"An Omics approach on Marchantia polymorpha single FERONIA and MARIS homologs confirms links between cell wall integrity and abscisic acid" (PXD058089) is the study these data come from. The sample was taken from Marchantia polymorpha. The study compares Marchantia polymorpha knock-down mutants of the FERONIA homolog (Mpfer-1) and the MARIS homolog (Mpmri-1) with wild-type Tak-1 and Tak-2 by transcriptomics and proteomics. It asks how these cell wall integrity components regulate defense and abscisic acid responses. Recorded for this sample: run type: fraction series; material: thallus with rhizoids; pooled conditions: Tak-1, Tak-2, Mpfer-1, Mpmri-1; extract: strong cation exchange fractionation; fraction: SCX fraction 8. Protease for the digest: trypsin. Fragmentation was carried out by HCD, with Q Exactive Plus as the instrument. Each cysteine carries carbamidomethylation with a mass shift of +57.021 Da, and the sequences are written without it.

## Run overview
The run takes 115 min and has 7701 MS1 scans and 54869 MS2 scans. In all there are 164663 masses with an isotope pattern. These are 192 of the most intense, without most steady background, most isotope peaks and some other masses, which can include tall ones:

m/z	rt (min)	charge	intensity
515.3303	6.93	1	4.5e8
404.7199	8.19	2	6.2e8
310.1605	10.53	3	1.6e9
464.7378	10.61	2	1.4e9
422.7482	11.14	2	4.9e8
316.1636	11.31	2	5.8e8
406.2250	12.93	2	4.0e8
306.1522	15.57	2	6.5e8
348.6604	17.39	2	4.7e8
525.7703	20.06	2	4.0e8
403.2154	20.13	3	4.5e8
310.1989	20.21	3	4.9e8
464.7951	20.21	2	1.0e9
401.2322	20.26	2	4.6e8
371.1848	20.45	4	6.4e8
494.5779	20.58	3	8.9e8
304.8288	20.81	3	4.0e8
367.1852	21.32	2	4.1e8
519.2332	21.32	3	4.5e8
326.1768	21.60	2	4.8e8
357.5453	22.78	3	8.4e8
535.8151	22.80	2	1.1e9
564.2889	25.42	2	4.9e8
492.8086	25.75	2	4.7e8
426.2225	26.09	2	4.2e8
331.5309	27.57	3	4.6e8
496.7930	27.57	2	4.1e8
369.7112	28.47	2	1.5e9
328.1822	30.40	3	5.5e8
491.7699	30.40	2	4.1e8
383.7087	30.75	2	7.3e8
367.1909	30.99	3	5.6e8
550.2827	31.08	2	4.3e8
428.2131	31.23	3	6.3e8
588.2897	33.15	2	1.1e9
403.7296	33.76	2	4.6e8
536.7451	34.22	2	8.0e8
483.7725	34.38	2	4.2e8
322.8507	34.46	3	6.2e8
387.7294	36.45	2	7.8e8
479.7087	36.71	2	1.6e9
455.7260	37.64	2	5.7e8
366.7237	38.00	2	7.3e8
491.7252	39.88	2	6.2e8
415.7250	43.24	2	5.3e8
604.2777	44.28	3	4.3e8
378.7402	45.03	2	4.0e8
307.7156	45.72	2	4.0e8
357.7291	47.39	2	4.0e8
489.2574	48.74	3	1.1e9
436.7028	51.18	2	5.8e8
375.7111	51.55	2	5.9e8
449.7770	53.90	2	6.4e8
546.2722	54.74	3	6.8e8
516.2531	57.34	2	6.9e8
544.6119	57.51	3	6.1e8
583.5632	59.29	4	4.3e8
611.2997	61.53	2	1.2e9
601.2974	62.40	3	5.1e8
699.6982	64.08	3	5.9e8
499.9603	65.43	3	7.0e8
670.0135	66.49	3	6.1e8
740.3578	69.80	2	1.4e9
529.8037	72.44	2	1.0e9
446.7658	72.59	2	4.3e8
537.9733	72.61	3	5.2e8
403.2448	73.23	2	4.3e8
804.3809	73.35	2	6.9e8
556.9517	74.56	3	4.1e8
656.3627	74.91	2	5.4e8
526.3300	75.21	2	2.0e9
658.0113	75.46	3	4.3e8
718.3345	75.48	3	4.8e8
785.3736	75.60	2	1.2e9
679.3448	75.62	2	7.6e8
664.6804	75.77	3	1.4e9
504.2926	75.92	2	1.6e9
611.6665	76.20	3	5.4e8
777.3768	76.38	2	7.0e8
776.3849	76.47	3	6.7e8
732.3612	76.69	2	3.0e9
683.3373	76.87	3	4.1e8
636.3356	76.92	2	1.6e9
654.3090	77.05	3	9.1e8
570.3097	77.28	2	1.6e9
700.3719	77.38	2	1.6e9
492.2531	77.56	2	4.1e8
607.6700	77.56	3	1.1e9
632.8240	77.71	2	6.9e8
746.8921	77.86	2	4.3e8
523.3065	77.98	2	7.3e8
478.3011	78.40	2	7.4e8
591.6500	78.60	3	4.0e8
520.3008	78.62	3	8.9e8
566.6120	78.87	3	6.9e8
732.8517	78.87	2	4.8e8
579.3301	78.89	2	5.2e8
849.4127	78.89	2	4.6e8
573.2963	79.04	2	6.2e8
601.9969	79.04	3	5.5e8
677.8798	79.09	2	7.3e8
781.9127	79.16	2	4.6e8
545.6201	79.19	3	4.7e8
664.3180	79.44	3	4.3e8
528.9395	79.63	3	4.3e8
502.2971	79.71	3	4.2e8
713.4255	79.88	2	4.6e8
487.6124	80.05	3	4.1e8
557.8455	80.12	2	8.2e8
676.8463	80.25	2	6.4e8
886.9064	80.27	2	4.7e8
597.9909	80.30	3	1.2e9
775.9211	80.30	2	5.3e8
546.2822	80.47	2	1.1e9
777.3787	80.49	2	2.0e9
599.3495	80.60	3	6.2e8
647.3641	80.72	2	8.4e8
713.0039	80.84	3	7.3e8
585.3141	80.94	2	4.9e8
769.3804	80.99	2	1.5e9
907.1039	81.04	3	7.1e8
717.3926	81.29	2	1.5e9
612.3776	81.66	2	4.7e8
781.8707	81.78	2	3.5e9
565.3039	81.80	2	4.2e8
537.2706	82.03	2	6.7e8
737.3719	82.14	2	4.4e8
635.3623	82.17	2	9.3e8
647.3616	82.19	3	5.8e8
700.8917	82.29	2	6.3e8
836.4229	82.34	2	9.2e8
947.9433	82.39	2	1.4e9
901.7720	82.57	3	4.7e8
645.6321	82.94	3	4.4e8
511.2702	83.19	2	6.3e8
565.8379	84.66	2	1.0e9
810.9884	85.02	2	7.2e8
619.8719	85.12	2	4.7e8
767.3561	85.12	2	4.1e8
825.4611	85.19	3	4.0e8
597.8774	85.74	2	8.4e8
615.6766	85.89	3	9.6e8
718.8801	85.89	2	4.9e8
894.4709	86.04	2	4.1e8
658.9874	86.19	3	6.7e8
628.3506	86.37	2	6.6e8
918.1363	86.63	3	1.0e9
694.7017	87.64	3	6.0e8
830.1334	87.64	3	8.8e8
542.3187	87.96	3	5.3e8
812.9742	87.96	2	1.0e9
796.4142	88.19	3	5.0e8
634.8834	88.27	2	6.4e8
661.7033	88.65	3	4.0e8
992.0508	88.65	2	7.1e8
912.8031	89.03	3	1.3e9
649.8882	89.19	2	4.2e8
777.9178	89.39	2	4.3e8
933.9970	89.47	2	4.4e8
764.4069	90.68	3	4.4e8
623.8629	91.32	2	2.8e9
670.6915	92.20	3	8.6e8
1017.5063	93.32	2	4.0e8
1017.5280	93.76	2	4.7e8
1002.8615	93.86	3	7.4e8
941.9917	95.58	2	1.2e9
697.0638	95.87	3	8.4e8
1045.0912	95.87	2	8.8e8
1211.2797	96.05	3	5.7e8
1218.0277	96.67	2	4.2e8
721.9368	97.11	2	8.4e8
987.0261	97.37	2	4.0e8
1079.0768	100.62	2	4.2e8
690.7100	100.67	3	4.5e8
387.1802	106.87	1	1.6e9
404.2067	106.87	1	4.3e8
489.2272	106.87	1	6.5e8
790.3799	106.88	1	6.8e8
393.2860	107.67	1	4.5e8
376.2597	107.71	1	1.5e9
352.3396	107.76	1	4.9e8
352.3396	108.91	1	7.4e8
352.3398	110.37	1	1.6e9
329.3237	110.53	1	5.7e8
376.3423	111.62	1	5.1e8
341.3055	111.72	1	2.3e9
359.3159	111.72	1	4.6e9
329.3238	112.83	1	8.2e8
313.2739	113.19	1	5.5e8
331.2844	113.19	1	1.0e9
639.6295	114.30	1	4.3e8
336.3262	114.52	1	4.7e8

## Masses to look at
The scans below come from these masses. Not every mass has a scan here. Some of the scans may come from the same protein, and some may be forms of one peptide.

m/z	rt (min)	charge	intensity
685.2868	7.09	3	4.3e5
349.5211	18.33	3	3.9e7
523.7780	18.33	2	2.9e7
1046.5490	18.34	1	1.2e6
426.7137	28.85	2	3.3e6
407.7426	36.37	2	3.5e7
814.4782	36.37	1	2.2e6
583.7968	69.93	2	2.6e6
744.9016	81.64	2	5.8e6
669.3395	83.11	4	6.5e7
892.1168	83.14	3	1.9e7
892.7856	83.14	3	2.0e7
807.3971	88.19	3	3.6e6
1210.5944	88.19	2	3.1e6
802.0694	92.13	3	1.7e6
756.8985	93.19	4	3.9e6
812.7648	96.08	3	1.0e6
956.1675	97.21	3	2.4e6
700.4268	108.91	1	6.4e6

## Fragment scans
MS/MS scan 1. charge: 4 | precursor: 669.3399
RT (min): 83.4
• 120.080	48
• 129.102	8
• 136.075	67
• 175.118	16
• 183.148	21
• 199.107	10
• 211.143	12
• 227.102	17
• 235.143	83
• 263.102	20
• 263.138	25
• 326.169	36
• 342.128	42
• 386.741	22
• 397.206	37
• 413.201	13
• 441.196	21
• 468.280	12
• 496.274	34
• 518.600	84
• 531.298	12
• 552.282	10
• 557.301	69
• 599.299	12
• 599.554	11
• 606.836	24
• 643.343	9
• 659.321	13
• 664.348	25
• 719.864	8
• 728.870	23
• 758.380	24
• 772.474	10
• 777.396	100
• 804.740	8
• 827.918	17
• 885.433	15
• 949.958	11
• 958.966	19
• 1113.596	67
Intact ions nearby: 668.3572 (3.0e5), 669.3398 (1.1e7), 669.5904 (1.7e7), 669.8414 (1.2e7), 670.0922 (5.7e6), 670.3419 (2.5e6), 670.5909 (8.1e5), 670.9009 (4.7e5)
Fragment matches: immonium F at 120.080, immonium Y at 136.075, y1 at 175.118, internal-PL-CO at 183.148, internal-TP at 199.107, internal-PL at 211.143, internal-PE at 227.102, a2 at 235.143, internal-FD at 263.102, b2 at 263.138, internal-PLD at 326.169, internal-PED at 342.128, y6++ at 386.741, internal-PLDA at 397.206, internal-PEDV at 441.196, internal-PLDAV at 496.274, y13+++ at 518.600, y4 at 531.298, y14+++ at 552.282, y9++ at 557.301, y10++ at 606.836, internal-PLDAVF at 643.343, y11++ at 664.348, y12-H2O++ at 719.864, y12++ at 728.870, y6 at 772.474, y13++ at 777.396, y21+++ at 804.740, y14++ at 827.918, y15++ at 885.433, y16-H2O++ at 949.958, y16++ at 958.966, y9 at 1113.596
Best match: VYPLDAVFDTPEDVPEDIKNNKR
P(correct): 99%
From: enoyl-[acyl-carrier-protein] reductase (NADH) (AXG93_1630s1050, A0A176VQK6)

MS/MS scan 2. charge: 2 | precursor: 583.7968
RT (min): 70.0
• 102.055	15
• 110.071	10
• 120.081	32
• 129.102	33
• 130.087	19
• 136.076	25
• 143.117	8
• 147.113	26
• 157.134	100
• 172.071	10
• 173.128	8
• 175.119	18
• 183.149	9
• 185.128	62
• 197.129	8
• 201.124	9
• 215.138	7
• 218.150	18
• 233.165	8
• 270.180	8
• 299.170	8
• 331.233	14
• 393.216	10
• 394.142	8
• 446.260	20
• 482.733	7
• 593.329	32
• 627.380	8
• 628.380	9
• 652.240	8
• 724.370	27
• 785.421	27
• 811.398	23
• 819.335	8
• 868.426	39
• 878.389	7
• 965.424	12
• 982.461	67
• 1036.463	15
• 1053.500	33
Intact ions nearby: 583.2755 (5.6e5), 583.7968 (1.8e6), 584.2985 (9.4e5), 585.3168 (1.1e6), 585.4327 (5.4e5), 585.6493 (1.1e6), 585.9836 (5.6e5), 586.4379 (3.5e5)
Fragment matches: immonium F at 120.081, y1-H2O at 129.102, y1-NH3 at 130.087, y1 at 147.113, a2 at 157.134, internal-NG at 172.071, b2 at 185.128, y2-NH3 at 201.124, y2 at 218.150, b3 at 299.170, y3 at 331.233, internal-MFD at 394.142, y4 at 446.260, y9-H2O++ at 482.733, y5 at 593.329, y6 at 724.370, y7 at 811.398, b8-NH3 at 819.335, y8 at 868.426, y9 at 982.461, y10-NH3 at 1036.463, y10 at 1053.500
Best match: LANGSMFDIAK
P(correct): 99%
From: enoyl-[acyl-carrier-protein] reductase (NADH) (AXG93_1630s1050, A0A176VQK6)

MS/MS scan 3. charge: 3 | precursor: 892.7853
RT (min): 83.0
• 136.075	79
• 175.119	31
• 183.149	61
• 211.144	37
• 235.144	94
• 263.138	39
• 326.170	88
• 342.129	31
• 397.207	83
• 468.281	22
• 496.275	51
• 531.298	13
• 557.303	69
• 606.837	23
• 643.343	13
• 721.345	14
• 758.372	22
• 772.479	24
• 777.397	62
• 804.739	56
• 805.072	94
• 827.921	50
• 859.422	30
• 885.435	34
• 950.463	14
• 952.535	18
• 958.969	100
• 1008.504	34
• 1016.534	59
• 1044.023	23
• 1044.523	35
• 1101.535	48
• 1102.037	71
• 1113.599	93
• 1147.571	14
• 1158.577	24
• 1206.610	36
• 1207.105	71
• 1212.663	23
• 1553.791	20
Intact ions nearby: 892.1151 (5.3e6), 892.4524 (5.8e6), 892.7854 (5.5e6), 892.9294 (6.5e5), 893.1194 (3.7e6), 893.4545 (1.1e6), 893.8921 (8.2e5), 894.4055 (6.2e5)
Fragment matches: immonium Y at 136.075, y1 at 175.119, internal-PL-CO at 183.149, internal-PL at 211.144, a2 at 235.144, b2 at 263.138, internal-PLD at 326.170, internal-PED at 342.129, internal-PLDA at 397.207, internal-PLDAV at 496.275, y4 at 531.298, y9++ at 557.303, y10++ at 606.837, internal-PLDAVF at 643.343, y6 at 772.479, y13++ at 777.397, y21+++ at 804.739, y21+++ iso1 at 805.072, y14++ at 827.921, y15++ at 885.435, y16-NH3++ at 950.463, y16++ at 958.969, y17++ at 1008.504, y18++ at 1044.023, y18++ iso1 at 1044.523, y19++ at 1101.535, y19++ iso1 at 1102.037, y9 at 1113.599, y21++ at 1206.610, y21++ iso1 at 1207.105, y10 at 1212.663, y13 at 1553.791
Best match: VYPLDAVFDTPEDVPEDIKNNKR with an M+2 precursor
P(correct): 99%
From: enoyl-[acyl-carrier-protein] reductase (NADH) (AXG93_1630s1050, A0A176VQK6)

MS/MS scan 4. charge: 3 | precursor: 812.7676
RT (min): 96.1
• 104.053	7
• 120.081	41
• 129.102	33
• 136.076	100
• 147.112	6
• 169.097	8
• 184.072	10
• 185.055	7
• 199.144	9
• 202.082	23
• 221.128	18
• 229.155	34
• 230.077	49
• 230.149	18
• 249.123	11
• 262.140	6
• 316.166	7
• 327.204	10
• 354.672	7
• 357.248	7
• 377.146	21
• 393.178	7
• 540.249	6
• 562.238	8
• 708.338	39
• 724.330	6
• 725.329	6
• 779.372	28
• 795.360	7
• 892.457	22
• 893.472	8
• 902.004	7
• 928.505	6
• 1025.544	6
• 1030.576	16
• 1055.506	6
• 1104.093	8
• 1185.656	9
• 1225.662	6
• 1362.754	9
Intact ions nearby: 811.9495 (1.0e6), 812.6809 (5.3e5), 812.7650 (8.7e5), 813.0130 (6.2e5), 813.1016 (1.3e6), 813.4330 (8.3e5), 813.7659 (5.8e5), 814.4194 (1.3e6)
Fragment matches: immonium F at 120.081, a2 at 202.082, y2 at 229.155, b2 at 230.077, internal-TKP at 327.204, y3 at 357.248, b3 at 377.146, y17++ at 902.004, y10 at 1025.544, y20++ at 1030.576, y21++ at 1104.093, y12 at 1225.662, y13 at 1362.754
Best match: NDFGSIDILVHSLANGPEVTKPL
P(correct): 90%
From: enoyl-[acyl-carrier-protein] reductase (NADH) (AXG93_1630s1050, A0A176VQK6)

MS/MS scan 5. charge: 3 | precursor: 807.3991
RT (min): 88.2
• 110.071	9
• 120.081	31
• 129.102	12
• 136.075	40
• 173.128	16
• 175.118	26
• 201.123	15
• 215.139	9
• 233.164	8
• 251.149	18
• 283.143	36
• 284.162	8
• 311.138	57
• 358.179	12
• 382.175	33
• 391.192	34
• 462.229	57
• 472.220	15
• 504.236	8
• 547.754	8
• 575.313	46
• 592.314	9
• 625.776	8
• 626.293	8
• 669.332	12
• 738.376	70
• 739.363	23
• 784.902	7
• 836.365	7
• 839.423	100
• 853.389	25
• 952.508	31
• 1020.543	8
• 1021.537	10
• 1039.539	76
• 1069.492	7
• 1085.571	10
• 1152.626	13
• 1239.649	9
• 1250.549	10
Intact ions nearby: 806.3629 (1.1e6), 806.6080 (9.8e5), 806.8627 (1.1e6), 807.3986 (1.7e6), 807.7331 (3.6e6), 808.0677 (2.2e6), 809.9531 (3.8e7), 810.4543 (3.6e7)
Fragment matches: immonium F at 120.081, immonium Y at 136.075, internal-SL-CO at 173.128, y1 at 175.118, internal-SL at 201.123, internal-LT at 215.139, a2 at 283.143, b2 at 311.138, internal-PIM[Oxidation] at 358.179, b3 at 382.175, y3 at 391.192, y4 at 462.229, internal-PIM[Oxidation]N at 472.220, y5 at 575.313, b5 at 592.314, internal-PIM[Oxidation]NPG at 626.293, y6 at 738.376, b7-NH3 at 836.365, y7 at 839.423, b7 at 853.389, y8 at 952.508, y9-H2O at 1021.537, y9 at 1039.539, y10 at 1152.626, y11 at 1239.649, b12-H2O at 1250.549
Best match: YFAPIM[Oxidation]NPGSSSLSLTYLASER
P(correct): 99%
From: enoyl-[acyl-carrier-protein] reductase (NADH) (AXG93_1630s1050, A0A176VQK6)

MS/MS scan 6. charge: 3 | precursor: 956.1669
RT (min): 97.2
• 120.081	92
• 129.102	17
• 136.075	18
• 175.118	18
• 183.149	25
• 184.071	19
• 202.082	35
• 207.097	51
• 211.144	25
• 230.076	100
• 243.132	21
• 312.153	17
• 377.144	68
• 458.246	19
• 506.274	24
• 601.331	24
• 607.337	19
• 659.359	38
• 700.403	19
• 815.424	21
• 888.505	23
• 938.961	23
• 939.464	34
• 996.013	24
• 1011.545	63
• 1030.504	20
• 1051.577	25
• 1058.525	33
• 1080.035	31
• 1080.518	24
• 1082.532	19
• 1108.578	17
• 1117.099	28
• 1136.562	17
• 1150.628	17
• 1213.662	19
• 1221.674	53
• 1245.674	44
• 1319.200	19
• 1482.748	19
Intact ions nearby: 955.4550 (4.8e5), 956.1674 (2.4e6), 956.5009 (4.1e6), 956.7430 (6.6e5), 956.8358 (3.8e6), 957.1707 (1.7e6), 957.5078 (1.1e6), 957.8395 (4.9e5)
Compared with scan 4, the neutral mass is about 430.20 Da heavier. Shared peaks include that scan's b2 and b3. Moved by the same mass, divided by the ion's charge: that scan's y2 to 659.359 (y6 here), y17++ to 1117.099 (y21++ here), y20++ to 1245.674 (y24++ here), y21++ to 1319.200 (y25++ here).
Fragment matches: immonium F at 120.081, internal-PL-CO at 183.149, a2 at 202.082, y2 at 207.097, internal-PL at 211.144, b2 at 230.076, internal-LE at 243.132, b3 at 377.144, y11++ at 607.337, y6 at 659.359, y8 at 888.505, y21-NH3++ at 1108.578, y21++ at 1117.099, y11 at 1213.662, y24++ at 1245.674, y25++ at 1319.200, b14 at 1482.748
Best match: NDFGSIDILVHSLANGPEVTKPLLETS
P(correct): 90%
From: enoyl-[acyl-carrier-protein] reductase (NADH) (AXG93_1630s1050, A0A176VQK6)

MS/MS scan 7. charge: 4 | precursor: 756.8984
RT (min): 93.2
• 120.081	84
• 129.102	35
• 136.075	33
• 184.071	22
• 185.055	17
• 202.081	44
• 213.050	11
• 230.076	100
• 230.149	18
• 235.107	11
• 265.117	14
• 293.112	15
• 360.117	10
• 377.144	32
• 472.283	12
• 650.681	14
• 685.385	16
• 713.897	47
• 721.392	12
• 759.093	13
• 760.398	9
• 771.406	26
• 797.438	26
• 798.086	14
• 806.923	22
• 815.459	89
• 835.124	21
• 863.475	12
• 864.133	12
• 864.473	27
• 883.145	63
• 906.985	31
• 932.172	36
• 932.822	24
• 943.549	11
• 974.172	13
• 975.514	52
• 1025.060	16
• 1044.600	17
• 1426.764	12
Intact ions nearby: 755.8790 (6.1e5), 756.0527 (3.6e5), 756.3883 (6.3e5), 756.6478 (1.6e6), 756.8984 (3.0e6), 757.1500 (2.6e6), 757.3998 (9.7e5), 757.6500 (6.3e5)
Fragment matches: immonium F at 120.081, a2 at 202.081, b2-NH3 at 213.050, b2 at 230.076, internal-TK at 230.149, b3-NH3 at 360.117, b3 at 377.144, y8++ at 472.283, y18+++ at 650.681, y12++ at 685.385, y13++ at 713.897, y20+++ at 721.392, y21+++ at 759.093, y14++ at 771.406, y22+++ at 797.438, y15++ at 806.923, y7 at 815.459, y23+++ at 835.124, y16++ at 863.475, y24+++ at 864.133, y24+++ iso1 at 864.473, y25+++ at 883.145, y17++ at 906.985, y26+++ at 932.172, y8 at 943.549, y18++ at 975.514, y19++ at 1025.060, y9 at 1044.600, y13 at 1426.764
Best match: NDFGSIDILVHSLAN[Deamidated]GPEVTKPLLETSR with an M+1 precursor
P(correct): 90%
From: enoyl-[acyl-carrier-protein] reductase (NADH) (AXG93_1630s1050, A0A176VQK6)

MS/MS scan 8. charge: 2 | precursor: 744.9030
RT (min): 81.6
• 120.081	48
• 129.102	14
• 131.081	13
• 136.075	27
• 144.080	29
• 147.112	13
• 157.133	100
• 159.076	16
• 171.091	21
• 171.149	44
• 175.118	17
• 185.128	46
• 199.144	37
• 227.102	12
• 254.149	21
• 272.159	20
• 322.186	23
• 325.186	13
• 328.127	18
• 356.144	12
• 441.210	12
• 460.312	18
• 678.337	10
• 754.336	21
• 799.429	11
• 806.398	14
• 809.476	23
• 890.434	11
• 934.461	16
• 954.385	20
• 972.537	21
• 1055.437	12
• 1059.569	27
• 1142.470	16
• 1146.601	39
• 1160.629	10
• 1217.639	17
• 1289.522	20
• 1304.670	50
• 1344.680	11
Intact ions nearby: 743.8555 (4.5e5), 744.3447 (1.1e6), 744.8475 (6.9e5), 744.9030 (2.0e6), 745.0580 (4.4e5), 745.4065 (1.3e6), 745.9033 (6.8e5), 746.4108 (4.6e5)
Fragment matches: y1-H2O at 129.102, internal-SA-CO at 131.081, immonium Y at 136.075, y1 at 147.112, a2 at 157.133, internal-SA at 159.076, b2 at 185.128, b3-H2O at 254.149, b3 at 272.159, b4-H2O at 325.186, y4 at 460.312, y7 at 809.476, y8 at 972.537, y9 at 1059.569, y10 at 1146.601, y11 at 1217.639, y12 at 1304.670
Best match: AISASSYSYVSLLK
P(correct): 99%
From: enoyl-[acyl-carrier-protein] reductase (NADH) (AXG93_1630s1050, A0A176VQK6)

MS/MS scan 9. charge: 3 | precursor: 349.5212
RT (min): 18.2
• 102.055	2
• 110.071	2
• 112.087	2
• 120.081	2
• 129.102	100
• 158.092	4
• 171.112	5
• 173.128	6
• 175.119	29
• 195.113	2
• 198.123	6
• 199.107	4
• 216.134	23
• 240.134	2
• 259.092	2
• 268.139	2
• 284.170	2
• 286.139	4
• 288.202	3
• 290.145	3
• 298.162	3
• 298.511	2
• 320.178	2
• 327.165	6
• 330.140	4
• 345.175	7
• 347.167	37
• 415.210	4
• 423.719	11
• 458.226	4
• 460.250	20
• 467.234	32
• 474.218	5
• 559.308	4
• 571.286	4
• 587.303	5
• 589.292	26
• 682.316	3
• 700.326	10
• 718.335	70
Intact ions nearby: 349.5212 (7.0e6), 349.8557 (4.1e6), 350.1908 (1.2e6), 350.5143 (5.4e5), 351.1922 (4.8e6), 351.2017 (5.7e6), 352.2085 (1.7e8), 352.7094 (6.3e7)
Fragment matches: immonium E at 102.055, immonium R-NH3 at 112.087, y1-NH3 at 158.092, internal-IG at 171.112, a2 at 173.128, y1 at 175.119, internal-SK-H2O at 198.123, internal-SK at 216.134, internal-EE at 259.092, internal-IGD at 286.139, y2 at 290.145, internal-SKE-H2O at 327.165, y3-NH3 at 330.140, internal-SKE at 345.175, y3 at 347.167, y7-NH3++ at 415.210, y7++ at 423.719, y8-H2O++ at 458.226, y4 at 460.250, y8++ at 467.234, internal-SKEE at 474.218, a5 at 559.308, y5-H2O at 571.286, b5 at 587.303, y5 at 589.292, y6-H2O at 700.326, y6 at 718.335
Best match: ISKEEIGDR
P(correct): 99%
From: Elongation factor P (AXG93_3158s1010, A0A176VM00)

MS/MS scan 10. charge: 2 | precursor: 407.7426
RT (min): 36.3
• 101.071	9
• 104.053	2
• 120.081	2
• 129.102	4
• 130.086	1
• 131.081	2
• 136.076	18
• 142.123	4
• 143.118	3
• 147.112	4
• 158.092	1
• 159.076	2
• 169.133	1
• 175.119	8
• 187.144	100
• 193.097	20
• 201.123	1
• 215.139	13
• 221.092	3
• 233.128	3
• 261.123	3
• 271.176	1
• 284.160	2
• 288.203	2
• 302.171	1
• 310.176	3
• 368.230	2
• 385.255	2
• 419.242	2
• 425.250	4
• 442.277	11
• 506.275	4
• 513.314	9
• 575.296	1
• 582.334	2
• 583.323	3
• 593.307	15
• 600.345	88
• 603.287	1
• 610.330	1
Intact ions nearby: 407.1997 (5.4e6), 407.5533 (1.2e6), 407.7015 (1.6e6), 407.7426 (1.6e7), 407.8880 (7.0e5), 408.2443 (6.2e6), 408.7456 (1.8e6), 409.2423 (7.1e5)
Fragment matches: internal-SA-CO at 131.081, y1-NH3 at 158.092, internal-SA at 159.076, y1 at 175.119, a2 at 187.144, internal-IS at 201.123, b2 at 215.139, y2-NH3 at 271.176, b3-H2O at 284.160, y2 at 288.203, b3 at 302.171, y3-NH3 at 368.230, y3 at 385.255, y4-NH3 at 425.250, y4 at 442.277, y5 at 513.314, y6-H2O at 582.334, y6-NH3 at 583.323, y6 at 600.345
Best match: TISAGPLR
P(correct): 99%
From: enoyl-[acyl-carrier-protein] reductase (NADH) (AXG93_1630s1050, A0A176VQK6)

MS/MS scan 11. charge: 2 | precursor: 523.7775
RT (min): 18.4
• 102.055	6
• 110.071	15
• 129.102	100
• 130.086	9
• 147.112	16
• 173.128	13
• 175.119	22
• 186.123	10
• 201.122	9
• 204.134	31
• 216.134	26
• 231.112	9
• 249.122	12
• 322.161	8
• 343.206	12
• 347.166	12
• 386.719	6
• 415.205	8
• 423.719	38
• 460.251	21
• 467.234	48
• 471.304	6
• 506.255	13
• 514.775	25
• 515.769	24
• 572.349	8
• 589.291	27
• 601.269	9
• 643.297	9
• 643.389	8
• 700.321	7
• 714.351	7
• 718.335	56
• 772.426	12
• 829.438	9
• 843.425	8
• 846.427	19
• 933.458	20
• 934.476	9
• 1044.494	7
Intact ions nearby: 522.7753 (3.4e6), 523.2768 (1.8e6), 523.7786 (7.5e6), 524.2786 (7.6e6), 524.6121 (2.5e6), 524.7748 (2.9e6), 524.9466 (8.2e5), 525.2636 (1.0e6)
Same neutral mass as scan 9, at another charge and at about the same time. The peaks in common include scan 9's y1, y3, y4, y5, y6, y7++ and y8++.
Fragment matches: immonium E at 102.055, a2 at 173.128, y1 at 175.119, b2 at 201.122, internal-SK at 216.134, y3 at 347.166, y7-NH3++ at 415.205, y7++ at 423.719, y4 at 460.251, y8++ at 467.234, precursor-H2O++ at 514.775, y5 at 589.291, y6-H2O at 700.321, y6 at 718.335, y7 at 846.427, y8 at 933.458
Best match: ISKEEIGDR
P(correct): 99%
From: Elongation factor P (AXG93_3158s1010, A0A176VM00)

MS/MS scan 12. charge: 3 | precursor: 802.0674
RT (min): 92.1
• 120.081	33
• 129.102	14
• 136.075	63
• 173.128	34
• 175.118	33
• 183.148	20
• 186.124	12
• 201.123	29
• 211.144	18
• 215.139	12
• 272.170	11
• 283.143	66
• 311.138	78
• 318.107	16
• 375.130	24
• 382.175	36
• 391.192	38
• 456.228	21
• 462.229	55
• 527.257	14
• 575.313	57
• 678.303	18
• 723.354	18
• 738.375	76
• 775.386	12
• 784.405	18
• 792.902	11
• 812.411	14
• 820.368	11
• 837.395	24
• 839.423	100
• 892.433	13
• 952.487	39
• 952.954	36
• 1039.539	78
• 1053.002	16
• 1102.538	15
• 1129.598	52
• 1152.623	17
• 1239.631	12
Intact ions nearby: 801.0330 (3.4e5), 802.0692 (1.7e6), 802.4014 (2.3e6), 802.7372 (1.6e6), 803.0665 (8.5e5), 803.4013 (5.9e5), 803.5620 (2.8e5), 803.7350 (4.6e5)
Relative to scan 5, the neutral mass is about 16.00 Da lighter. Recurring here: scan 5's y1, y3, y4, y5, y6, y7, y9 and y10. Moved by the same mass: that scan's b7 to 837.395.
Fragment matches: immonium F at 120.081, immonium Y at 136.075, internal-SL-CO at 173.128, y1 at 175.118, internal-PI-CO at 183.148, internal-SL at 201.123, internal-PI at 211.144, internal-LT at 215.139, a2 at 283.143, b2 at 311.138, b3 at 382.175, y3 at 391.192, internal-PIMN at 456.228, y4 at 462.229, y5 at 575.313, b6 at 723.354, y6 at 738.375, y15++ at 784.405, b7-NH3 at 820.368, b7 at 837.395, y7 at 839.423, y9 at 1039.539, y10 at 1152.623
Best match: YFAPIMNPGSSSLSLTYLASER
P(correct): 99%
From: enoyl-[acyl-carrier-protein] reductase (NADH) (AXG93_1630s1050, A0A176VQK6)

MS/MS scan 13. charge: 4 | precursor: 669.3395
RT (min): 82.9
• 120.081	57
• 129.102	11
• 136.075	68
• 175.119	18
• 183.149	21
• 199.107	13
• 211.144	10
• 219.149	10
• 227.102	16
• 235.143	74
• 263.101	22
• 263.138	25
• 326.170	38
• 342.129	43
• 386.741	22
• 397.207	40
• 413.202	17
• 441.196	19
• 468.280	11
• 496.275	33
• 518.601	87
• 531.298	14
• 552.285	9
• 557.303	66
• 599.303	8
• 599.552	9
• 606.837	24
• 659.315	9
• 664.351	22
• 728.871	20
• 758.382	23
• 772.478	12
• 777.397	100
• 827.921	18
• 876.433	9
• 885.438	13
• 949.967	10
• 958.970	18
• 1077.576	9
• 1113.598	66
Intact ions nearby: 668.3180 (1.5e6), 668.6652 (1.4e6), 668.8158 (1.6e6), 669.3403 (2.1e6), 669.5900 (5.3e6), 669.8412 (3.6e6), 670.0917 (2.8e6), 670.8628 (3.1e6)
Same precursor as scan 1. Shared peaks include scan 1's y11++, y12++, y13++, y13+++, y14++, y14+++, y15++ and y16++.
Fragment matches: immonium F at 120.081, immonium Y at 136.075, y1 at 175.119, internal-PL-CO at 183.149, internal-TP at 199.107, internal-PL at 211.144, internal-PE at 227.102, a2 at 235.143, internal-FD at 263.101, b2 at 263.138, internal-PLD at 326.170, internal-PED at 342.129, y6++ at 386.741, internal-PLDA at 397.207, internal-PEDV at 441.196, internal-PLDAV at 496.275, y13+++ at 518.601, y4 at 531.298, y14+++ at 552.285, y9++ at 557.303, y10++ at 606.837, y11++ at 664.351, y12++ at 728.871, y6 at 772.478, y13++ at 777.397, y14++ at 827.921, y15-H2O++ at 876.433, y15++ at 885.438, y16-H2O++ at 949.967, y16++ at 958.970, y9 at 1113.598
Best match: VYPLDAVFDTPEDVPEDIKNNKR
P(correct): 99%
From: enoyl-[acyl-carrier-protein] reductase (NADH) (AXG93_1630s1050, A0A176VQK6)

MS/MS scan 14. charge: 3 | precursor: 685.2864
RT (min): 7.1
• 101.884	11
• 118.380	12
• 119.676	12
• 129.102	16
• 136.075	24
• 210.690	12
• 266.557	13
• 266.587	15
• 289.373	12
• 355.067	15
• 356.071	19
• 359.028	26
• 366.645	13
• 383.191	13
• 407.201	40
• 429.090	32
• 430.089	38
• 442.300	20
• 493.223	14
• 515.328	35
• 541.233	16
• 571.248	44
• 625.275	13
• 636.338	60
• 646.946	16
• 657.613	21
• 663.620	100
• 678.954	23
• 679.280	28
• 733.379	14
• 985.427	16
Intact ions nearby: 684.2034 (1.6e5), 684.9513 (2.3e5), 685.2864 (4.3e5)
Fragment matches: -
Best match: none found

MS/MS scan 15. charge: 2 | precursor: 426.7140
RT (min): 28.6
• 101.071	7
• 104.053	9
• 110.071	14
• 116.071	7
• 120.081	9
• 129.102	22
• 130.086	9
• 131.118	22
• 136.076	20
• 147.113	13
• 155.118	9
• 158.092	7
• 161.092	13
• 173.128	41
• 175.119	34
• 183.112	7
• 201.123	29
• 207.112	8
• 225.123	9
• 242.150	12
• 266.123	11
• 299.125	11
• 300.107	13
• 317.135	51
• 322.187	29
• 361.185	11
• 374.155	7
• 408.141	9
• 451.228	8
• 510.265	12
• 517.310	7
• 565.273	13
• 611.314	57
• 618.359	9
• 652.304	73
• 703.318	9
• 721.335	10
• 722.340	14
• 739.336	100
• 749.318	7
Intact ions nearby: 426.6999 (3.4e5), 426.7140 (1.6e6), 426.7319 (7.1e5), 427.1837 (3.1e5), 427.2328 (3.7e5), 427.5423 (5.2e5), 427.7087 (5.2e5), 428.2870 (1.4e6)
Fragment matches: immonium F at 120.081, y1-NH3 at 158.092, a2 at 173.128, y1 at 175.119, b2-H2O at 183.112, b2 at 201.123, y2 at 322.187, y3 at 451.228, y4 at 565.273, y5 at 652.304, y6 at 739.336
Best match: LSSNEFR
P(correct): 99%
From: Elongation factor P (AXG93_3158s1010, A0A176VM00)

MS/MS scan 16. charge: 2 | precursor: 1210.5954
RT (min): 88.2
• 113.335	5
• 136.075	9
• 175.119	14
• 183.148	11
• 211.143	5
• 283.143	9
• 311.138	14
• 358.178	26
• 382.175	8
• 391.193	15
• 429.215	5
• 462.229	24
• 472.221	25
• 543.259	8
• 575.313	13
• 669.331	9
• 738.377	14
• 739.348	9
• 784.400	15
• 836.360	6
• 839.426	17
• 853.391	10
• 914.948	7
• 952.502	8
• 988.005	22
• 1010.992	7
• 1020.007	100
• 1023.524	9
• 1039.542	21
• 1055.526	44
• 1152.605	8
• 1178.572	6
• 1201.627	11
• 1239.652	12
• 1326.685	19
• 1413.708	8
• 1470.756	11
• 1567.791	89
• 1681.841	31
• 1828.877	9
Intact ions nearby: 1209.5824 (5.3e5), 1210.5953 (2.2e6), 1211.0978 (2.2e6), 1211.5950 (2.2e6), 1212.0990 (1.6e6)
Same neutral mass as scan 5, in a different charge state and at about the same time. Shared peaks include that scan's y3, y4, y5, y6, y7, y8, y9 and y11.
Fragment matches: immonium Y at 136.075, y1 at 175.119, internal-PI-CO at 183.148, internal-PI at 211.143, a2 at 283.143, b2 at 311.138, internal-PIM[Oxidation] at 358.178, b3 at 382.175, y3 at 391.193, internal-APIM[Oxidation] at 429.215, y4 at 462.229, internal-PIM[Oxidation]N at 472.221, y5 at 575.313, y6 at 738.377, b6 at 739.348, y15++ at 784.400, b7-NH3 at 836.360, y7 at 839.426, b7 at 853.391, y17++ at 914.948, y8 at 952.502, y19-CH4SO++ at 988.005, y19-H2O++ at 1010.992, y19++ at 1020.007, y20-CH4SO++ at 1023.524, y9 at 1039.542, y20++ at 1055.526, y11 at 1239.652, y12 at 1326.685, y13 at 1413.708, y14 at 1470.756, y15 at 1567.791, y16 at 1681.841, y17 at 1828.877
Best match: YFAPIM[Oxidation]NPGSSSLSLTYLASER
P(correct): 99%
From: enoyl-[acyl-carrier-protein] reductase (NADH) (AXG93_1630s1050, A0A176VQK6)

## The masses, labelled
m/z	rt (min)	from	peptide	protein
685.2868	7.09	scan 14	no label	-
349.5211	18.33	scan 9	ISKEEIGDR	Elongation factor P (A0A176VM00)
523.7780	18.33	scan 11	ISKEEIGDR	Elongation factor P (A0A176VM00)
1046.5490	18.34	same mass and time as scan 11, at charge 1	ISKEEIGDR	Elongation factor P (A0A176VM00)
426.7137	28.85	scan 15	LSSNEFR	Elongation factor P (A0A176VM00)
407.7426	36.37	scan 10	TISAGPLR	enoyl-[acyl-carrier-protein] reductase (NADH) (A0A176VQK6)
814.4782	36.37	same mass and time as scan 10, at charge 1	TISAGPLR	enoyl-[acyl-carrier-protein] reductase (NADH) (A0A176VQK6)
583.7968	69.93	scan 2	LANGSMFDIAK	enoyl-[acyl-carrier-protein] reductase (NADH) (A0A176VQK6)
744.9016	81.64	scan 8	AISASSYSYVSLLK	enoyl-[acyl-carrier-protein] reductase (NADH) (A0A176VQK6)
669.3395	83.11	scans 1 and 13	VYPLDAVFDTPEDVPEDIKNNKR	enoyl-[acyl-carrier-protein] reductase (NADH) (A0A176VQK6)
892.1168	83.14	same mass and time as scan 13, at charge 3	VYPLDAVFDTPEDVPEDIKNNKR	enoyl-[acyl-carrier-protein] reductase (NADH) (A0A176VQK6)
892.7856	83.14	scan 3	VYPLDAVFDTPEDVPEDIKNNKR with an M+2 precursor	enoyl-[acyl-carrier-protein] reductase (NADH) (A0A176VQK6)
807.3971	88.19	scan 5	YFAPIM[Oxidation]NPGSSSLSLTYLASER	enoyl-[acyl-carrier-protein] reductase (NADH) (A0A176VQK6)
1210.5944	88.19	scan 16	YFAPIM[Oxidation]NPGSSSLSLTYLASER	enoyl-[acyl-carrier-protein] reductase (NADH) (A0A176VQK6)
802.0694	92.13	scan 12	YFAPIMNPGSSSLSLTYLASER	enoyl-[acyl-carrier-protein] reductase (NADH) (A0A176VQK6)
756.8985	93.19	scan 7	NDFGSIDILVHSLAN[Deamidated]GPEVTKPLLETSR with an M+1 precursor	enoyl-[acyl-carrier-protein] reductase (NADH) (A0A176VQK6)
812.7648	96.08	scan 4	NDFGSIDILVHSLANGPEVTKPL	enoyl-[acyl-carrier-protein] reductase (NADH) (A0A176VQK6)
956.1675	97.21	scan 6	NDFGSIDILVHSLANGPEVTKPLLETS	enoyl-[acyl-carrier-protein] reductase (NADH) (A0A176VQK6)
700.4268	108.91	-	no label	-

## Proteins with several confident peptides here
- Scans 1, 2, 3, 4, 5, 6, 7, 8, 10, 12, 13 and 16: 8 peptides of enoyl-[acyl-carrier-protein] reductase (NADH) (AXG93_1630s1050, A0A176VQK6). These scans cover residues 171-204, 222-249, 255-290 and 327-334 of its 412 residues.
- Scans 9, 11 and 15: 2 peptides of Elongation factor P (AXG93_3158s1010, A0A176VM00). These scans cover residues 54-60 and 145-153 of its 237 residues.